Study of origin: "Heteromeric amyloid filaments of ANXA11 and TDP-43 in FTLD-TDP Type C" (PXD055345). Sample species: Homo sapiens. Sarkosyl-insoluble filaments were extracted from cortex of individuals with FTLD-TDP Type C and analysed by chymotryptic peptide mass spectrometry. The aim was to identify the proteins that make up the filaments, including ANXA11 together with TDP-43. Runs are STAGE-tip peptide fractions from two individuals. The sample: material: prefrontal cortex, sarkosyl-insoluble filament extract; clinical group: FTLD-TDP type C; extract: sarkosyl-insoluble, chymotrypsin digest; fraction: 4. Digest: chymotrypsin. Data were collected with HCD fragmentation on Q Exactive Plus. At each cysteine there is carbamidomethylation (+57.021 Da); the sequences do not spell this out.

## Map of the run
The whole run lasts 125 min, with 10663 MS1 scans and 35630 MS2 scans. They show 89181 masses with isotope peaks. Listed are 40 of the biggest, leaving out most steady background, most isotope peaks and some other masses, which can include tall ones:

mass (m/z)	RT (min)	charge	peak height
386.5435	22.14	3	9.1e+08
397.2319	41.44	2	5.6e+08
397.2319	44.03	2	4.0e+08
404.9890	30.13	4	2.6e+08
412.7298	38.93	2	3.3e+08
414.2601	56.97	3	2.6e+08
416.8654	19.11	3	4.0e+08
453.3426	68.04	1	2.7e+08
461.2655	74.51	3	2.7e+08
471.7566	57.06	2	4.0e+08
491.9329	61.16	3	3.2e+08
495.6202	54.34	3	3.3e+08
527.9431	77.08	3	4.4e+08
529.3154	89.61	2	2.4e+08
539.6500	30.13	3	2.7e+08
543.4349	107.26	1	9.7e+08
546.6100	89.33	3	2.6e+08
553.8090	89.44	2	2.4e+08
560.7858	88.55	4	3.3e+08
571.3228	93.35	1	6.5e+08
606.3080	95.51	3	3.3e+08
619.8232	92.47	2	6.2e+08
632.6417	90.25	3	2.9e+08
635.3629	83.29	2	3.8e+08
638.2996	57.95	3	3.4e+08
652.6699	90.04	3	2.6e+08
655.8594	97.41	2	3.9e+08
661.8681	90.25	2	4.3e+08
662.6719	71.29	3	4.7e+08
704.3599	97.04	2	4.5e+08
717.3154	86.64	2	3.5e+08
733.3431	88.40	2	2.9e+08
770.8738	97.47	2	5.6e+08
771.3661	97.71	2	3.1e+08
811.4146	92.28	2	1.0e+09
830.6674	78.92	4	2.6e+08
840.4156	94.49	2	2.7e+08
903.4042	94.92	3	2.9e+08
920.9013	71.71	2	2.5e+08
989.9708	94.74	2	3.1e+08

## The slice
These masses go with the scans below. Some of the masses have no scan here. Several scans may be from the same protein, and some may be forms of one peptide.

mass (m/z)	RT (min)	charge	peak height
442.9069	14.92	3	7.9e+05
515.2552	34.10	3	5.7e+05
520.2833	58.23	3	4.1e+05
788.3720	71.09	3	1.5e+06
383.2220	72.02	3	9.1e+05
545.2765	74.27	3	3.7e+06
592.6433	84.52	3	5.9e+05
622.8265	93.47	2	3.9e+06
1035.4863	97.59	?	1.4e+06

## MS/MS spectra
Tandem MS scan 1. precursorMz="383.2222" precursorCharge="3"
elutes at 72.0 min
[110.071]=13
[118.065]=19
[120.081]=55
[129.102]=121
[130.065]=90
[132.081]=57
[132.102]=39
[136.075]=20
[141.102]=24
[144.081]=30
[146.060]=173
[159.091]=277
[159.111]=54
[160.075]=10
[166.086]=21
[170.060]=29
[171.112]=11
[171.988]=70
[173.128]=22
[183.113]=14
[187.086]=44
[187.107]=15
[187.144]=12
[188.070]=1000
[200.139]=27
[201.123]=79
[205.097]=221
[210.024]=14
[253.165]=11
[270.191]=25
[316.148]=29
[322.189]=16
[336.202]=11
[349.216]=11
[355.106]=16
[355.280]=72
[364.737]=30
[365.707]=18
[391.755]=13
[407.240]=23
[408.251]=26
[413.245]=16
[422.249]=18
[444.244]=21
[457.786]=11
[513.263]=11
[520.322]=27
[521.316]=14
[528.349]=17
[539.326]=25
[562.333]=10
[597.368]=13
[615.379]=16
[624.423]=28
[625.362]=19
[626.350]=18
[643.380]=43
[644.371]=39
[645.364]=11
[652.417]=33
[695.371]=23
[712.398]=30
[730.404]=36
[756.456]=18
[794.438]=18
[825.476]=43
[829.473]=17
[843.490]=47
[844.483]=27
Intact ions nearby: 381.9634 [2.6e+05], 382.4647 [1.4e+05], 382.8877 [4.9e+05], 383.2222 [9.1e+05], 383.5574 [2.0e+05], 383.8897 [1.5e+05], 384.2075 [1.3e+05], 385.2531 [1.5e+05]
Best candidate: AKKSLDISVW picked at isotope +1
Estimated probability: 99%
Source protein: Rabphilin-3A (RPH3A, Q9Y2J0)
Labelled peaks: W immonium at 159.09, b2-NH3 at 183.11, y1-H2O at 187.09, b2 at 200.14, y1 at 205.10, int SLD at 316.15, b6^2 at 322.19, b8-H2O^2 at 413.25, b8^2 at 422.25, int KSLD at 444.24, b5 at 528.35, a6 at 615.38, b6-H2O at 625.36, b6-NH3 at 626.35, b6 at 643.38, b7 at 756.46, b8-H2O at 825.48, b8 at 843.49

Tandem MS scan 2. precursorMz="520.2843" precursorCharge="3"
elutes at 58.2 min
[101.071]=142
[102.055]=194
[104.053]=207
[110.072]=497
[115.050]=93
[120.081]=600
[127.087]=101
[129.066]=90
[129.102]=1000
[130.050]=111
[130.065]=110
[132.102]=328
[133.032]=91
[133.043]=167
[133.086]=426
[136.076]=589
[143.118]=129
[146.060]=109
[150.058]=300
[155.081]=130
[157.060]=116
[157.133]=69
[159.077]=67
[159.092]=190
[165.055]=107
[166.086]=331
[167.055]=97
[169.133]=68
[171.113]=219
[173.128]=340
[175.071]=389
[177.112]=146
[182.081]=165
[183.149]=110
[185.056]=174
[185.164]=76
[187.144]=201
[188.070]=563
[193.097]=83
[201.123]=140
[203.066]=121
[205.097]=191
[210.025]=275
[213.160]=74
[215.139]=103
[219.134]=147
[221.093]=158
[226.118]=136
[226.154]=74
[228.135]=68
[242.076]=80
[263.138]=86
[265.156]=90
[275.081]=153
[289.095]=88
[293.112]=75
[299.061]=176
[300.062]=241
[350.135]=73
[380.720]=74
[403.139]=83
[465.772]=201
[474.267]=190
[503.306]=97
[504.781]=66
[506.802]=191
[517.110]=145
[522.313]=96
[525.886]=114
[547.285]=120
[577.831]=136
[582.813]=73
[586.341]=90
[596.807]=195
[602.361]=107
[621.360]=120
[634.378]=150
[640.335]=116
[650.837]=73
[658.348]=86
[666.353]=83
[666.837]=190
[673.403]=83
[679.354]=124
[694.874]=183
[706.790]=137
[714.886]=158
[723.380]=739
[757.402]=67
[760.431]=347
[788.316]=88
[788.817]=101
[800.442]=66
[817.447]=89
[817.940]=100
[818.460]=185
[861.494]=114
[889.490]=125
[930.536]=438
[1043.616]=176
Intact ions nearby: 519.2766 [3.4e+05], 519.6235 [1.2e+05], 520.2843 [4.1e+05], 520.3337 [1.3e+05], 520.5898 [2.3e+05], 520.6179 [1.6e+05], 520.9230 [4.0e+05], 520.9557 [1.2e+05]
Best candidate: IGGCQLGISAKGERL
Estimated probability: 99%
Source protein: Rabphilin-3A (RPH3A, Q9Y2J0)
Labelled peaks: Q immonium at 101.07, E immonium at 102.06, y1 at 132.10, C(cam) immonium at 133.04, a2 at 143.12, b2 at 171.11, b3 at 228.14, int GGC at 275.08, y7^2 at 380.72, int GGCQ at 403.14, y9^2 at 465.77, y4 at 474.27, y10^2 at 522.31, y11-NH3^2 at 577.83, y11^2 at 586.34, y5 at 602.36, y12^2 at 666.35, y6 at 673.40, y13^2 at 694.87, y14^2 at 723.38, y7 at 760.43, y9 at 930.54, y10 at 1043.62

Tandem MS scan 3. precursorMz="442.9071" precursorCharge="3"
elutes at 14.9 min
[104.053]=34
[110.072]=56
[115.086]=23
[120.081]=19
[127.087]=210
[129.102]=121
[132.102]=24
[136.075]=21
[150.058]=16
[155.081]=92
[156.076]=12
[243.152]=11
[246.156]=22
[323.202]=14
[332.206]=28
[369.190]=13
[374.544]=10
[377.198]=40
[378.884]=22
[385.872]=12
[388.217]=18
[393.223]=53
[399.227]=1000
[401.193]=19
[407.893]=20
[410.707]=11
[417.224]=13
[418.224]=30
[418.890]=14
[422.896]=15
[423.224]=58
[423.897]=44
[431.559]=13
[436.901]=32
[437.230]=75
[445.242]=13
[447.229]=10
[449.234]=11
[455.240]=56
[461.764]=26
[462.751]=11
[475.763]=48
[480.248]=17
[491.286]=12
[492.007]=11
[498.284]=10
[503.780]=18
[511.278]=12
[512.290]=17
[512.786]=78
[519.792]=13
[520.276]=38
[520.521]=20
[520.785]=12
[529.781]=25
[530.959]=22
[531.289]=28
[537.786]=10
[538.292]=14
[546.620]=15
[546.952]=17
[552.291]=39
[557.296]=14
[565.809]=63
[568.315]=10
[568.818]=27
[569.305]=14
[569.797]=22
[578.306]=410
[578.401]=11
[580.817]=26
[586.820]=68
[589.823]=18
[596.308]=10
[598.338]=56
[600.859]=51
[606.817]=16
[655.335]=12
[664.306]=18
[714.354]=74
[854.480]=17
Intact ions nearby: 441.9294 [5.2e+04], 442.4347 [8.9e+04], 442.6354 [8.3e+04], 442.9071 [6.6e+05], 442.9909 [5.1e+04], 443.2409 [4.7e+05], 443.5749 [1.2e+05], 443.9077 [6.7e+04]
Best candidate: GPPVRRASEARM
Estimated probability: 99%
Source protein: Rabphilin-3A (RPH3A, Q9Y2J0)
Labelled peaks: M immonium at 104.05, a2 at 127.09, y1 at 150.06, b2 at 155.08, b6-H2O^2 at 323.20, b6^2 at 332.21, y3 at 377.20, y7^2 at 410.71, y11^3 at 423.90, precursor-H2O^3 at 436.90, precursor-NH3^3 at 437.23, b9^2 at 475.76, y8-NH3^2 at 480.25, b10^2 at 511.28, y9-NH3^2 at 529.78, y9^2 at 538.29, y10-NH3^2 at 578.31, b11-NH3^2 at 580.82, y10^2 at 586.82, y6 at 664.31

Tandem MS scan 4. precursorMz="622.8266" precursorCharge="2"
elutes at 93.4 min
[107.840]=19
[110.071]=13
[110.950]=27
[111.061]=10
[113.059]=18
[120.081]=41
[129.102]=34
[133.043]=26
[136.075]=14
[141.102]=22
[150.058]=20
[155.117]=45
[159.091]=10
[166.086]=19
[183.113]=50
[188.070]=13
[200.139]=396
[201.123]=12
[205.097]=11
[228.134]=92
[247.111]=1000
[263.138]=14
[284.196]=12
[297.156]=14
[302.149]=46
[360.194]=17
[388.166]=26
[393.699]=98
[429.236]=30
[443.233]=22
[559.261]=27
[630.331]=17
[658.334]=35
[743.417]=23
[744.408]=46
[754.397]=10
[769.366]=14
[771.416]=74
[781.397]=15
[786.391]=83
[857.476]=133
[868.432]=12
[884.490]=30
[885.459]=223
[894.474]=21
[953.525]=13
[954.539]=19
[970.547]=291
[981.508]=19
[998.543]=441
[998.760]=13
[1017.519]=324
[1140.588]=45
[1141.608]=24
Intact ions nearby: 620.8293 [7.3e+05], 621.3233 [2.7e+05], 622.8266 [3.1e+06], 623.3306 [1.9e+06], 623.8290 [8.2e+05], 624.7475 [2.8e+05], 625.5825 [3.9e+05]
Best candidate: NICLERVIPM
Estimated probability: 99%
Source protein: Rabphilin-3A (RPH3A, Q9Y2J0)
Labelled peaks: C(cam) immonium at 133.04, y1 at 150.06, a2 at 200.14, b2 at 228.13, y2 at 247.11, y3 at 360.19, b3 at 388.17, b6^2 at 393.70, b7^2 at 443.23, int CLER at 559.26, y6 at 744.41, b6-NH3 at 769.37, b6 at 786.39, b7-NH3 at 868.43, b7 at 885.46, a8 at 970.55, b8-NH3 at 981.51, b8 at 998.54, y8 at 1017.52

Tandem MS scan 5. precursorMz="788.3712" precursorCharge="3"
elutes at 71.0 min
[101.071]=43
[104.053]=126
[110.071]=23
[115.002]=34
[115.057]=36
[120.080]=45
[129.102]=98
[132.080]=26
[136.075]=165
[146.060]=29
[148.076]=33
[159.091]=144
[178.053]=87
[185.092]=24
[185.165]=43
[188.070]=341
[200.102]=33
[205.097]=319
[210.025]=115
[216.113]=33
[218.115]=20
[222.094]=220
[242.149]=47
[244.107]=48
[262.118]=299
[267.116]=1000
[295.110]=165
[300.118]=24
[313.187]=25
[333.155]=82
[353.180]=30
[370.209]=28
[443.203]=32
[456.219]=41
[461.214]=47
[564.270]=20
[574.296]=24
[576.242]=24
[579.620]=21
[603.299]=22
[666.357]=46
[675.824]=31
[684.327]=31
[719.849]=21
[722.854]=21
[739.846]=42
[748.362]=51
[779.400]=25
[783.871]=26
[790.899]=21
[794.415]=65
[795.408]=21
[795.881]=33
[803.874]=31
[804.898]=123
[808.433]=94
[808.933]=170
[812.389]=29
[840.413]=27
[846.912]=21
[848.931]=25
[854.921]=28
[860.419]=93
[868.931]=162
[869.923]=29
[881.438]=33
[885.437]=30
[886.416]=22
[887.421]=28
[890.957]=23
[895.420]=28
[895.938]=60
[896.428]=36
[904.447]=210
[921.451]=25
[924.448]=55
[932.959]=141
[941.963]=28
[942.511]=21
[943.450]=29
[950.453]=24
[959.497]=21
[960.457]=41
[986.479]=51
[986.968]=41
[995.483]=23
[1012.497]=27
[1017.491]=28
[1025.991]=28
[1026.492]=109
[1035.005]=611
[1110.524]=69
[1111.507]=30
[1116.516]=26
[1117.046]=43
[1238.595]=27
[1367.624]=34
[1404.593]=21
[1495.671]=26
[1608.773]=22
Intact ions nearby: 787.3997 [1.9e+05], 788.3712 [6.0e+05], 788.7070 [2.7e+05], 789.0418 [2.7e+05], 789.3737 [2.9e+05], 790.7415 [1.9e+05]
Best candidate: MYPSDRPLQSNDKEQLQAGW
Estimated probability: 99%
Source protein: Rabphilin-3A (RPH3A, Q9Y2J0)
Labelled peaks: Q immonium at 101.07, M immonium at 104.05, Y immonium at 136.08, W immonium at 159.09, int PS at 185.09, int QA at 200.10, y1 at 205.10, int LQ at 242.15, y2-H2O at 244.11, y2 at 262.12, a2 at 267.12, b2 at 295.11, int PSD at 300.12, int LQA at 313.19, y3 at 333.16, int QLQ at 370.21, y4-H2O at 443.20, int PSDR at 456.22, y4 at 461.21, y5 at 574.30, int PSDRPL at 666.36, y15^2 at 885.44, b15-H2O^2 at 886.42, b15^2 at 895.42, y8 at 959.50, b8 at 960.46, y17^2 at 986.48, y18-H2O^2 at 1025.99, y18-NH3^2 at 1026.49, y18^2 at 1035.01

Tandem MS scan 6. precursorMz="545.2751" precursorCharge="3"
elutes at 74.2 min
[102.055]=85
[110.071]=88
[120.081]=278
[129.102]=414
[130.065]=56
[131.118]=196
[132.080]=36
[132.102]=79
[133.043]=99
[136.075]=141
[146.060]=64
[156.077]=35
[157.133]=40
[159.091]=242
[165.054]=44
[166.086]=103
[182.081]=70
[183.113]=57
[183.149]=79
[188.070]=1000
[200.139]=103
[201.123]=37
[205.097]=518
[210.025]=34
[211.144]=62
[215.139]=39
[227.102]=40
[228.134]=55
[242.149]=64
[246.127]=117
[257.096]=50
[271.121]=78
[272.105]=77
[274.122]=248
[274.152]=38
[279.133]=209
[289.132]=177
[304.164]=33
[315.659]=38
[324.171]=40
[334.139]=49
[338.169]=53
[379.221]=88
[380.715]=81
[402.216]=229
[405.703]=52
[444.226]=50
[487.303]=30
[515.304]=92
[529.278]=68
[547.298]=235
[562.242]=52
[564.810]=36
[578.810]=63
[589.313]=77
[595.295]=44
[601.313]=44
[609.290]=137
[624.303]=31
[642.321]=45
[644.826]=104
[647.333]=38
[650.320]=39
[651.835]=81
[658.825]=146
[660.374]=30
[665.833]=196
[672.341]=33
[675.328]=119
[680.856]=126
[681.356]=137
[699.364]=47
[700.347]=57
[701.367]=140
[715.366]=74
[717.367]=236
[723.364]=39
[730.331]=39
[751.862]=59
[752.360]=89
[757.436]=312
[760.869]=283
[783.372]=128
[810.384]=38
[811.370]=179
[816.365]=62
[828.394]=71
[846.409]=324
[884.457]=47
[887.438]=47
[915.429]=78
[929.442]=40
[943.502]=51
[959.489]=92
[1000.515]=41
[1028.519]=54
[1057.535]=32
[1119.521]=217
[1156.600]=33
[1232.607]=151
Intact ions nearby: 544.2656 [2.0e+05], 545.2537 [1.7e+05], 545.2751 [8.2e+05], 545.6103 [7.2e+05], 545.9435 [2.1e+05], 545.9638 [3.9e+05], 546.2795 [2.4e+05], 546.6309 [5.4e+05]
Best candidate: LCKICIEQREVW
Estimated probability: 99%
Source protein: Rabphilin-3A (RPH3A, Q9Y2J0)
Labelled peaks: E immonium at 102.06, C(cam) immonium at 133.04, W immonium at 159.09, y1 at 205.10, a2 at 246.13, b2 at 274.12, y2 at 304.16, b5^2 at 338.17, b3 at 402.22, a4 at 487.30, b4 at 515.30, y4 at 589.31, b9^2 at 601.31, a5 at 647.33, b10^2 at 665.83, y10-NH3^2 at 672.34, b5 at 675.33, y10^2 at 680.86, y10^2 iso1 at 681.36, y5-NH3 at 700.35, b11^2 at 715.37, y5 at 717.37, y11-H2O^2 at 751.86, y11-NH3^2 at 752.36, y11^2 at 760.87, y6-H2O at 828.39, y6 at 846.41, y7 at 959.49, y8 at 1119.52, y9 at 1232.61

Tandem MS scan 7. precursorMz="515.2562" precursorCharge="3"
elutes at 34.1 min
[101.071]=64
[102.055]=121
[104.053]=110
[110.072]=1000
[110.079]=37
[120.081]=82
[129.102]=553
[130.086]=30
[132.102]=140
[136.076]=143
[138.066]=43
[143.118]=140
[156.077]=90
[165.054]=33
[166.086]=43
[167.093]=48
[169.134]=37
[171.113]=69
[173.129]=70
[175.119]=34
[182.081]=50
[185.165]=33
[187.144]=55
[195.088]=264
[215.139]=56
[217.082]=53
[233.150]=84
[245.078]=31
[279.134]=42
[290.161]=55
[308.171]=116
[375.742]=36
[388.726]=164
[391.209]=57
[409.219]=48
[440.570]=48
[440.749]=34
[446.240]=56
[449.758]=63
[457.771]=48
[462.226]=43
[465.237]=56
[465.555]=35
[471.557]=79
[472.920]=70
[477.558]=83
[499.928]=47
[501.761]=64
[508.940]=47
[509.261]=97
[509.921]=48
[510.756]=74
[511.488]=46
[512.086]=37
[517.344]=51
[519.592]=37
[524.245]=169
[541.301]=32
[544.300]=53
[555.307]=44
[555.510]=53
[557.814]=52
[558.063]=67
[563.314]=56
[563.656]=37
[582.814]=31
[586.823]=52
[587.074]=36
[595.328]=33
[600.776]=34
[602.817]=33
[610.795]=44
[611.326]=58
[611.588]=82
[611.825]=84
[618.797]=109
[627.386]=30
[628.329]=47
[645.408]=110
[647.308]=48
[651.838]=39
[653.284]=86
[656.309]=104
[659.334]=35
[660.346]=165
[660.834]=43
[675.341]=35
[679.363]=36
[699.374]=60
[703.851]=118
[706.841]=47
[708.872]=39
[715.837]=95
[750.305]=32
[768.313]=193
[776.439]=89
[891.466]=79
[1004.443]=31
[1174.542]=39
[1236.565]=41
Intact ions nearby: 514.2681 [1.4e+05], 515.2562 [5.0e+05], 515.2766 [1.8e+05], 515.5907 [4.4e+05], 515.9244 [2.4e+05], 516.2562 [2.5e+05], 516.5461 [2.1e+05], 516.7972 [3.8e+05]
Best candidate: HGITDEDMQRKTL
Estimated probability: 99%
Source protein: Rabphilin-3A (RPH3A, Q9Y2J0)
Labelled peaks: Q immonium at 101.07, E immonium at 102.06, M immonium at 104.05, H immonium at 110.07, y1 at 132.10, int GI-CO at 143.12, a2 at 167.09, int GI at 171.11, b2 at 195.09, y2-H2O at 215.14, int TD at 217.08, y2 at 233.15, int DE at 245.08, b3-H2O at 290.16, b3 at 308.17, y6^2 at 388.73, b4-H2O at 391.21, b4 at 409.22, y7^2 at 446.24, y8-H2O^2 at 501.76, y8^2 at 510.76, y4 at 517.34, b5 at 524.25, int MQRK at 544.30, y10^2 at 618.80, y5-H2O at 627.39, y5 at 645.41, b11-H2O^2 at 647.31, b6 at 653.28, b11^2 at 656.31, y11^2 at 675.34, y12^2 at 703.85, b12^2 at 706.84, b7-H2O at 750.31, b7 at 768.31, y6 at 776.44, y7 at 891.47

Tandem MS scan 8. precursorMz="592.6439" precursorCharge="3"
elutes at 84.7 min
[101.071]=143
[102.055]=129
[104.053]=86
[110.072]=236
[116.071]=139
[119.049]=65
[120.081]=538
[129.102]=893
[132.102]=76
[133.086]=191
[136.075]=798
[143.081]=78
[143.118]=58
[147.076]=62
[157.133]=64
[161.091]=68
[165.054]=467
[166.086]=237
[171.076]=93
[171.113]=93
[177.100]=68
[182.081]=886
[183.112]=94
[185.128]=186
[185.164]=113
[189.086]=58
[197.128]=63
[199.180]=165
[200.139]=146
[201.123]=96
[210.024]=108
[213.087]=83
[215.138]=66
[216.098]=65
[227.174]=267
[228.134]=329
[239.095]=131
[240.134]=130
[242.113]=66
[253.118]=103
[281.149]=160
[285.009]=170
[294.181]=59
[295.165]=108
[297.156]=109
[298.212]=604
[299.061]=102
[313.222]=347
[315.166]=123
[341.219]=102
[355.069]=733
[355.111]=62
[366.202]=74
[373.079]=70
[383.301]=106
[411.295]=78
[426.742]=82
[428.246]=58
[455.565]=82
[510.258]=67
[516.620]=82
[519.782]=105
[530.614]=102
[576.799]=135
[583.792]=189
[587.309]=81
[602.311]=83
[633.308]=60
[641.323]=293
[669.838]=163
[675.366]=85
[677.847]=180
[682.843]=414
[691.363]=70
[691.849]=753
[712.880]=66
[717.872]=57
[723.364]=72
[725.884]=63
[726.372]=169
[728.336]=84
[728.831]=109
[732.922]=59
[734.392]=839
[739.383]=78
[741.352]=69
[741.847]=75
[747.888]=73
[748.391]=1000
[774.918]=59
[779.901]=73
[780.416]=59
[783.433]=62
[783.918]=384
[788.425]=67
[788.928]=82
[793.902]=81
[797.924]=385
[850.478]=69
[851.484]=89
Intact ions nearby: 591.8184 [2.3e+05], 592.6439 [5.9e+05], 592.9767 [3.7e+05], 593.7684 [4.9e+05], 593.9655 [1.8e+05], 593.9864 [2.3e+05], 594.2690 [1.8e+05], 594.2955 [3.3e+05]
Best candidate: RNTRNPIWNETLVY
Estimated probability: 99%
Source protein: Rabphilin-3A (RPH3A, Q9Y2J0)
Labelled peaks: E immonium at 102.06, Y immonium at 136.08, y1 at 182.08, y2 at 281.15, b7^2 at 426.74, b8^2 at 519.78, b9^2 at 576.80, b10^2 at 641.32, b11-H2O^2 at 682.84, b11^2 at 691.85, int PIWNET at 741.35, b12^2 at 748.39, b13^2 at 797.92

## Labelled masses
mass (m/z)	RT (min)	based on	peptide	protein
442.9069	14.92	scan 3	GPPVRRASEARM	RPH3A
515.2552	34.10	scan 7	HGITDEDMQRKTL	RPH3A
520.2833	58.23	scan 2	IGGCQLGISAKGERL	RPH3A
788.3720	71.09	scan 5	MYPSDRPLQSNDKEQLQAGW	RPH3A
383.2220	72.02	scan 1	AKKSLDISVW picked at isotope +1	RPH3A
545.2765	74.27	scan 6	LCKICIEQREVW	RPH3A
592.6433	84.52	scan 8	RNTRNPIWNETLVY	RPH3A
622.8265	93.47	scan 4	NICLERVIPM	RPH3A
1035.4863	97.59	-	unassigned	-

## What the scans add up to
- Scans 1, 2, 3, 4, 5, 6, 7 and 8: 8 peptides of Rabphilin-3A (RPH3A, Q9Y2J0). These scans cover residues 14-33, 139-150, 230-241, 452-478, 513-522, 631-640 and 651-665 of its 694 residues.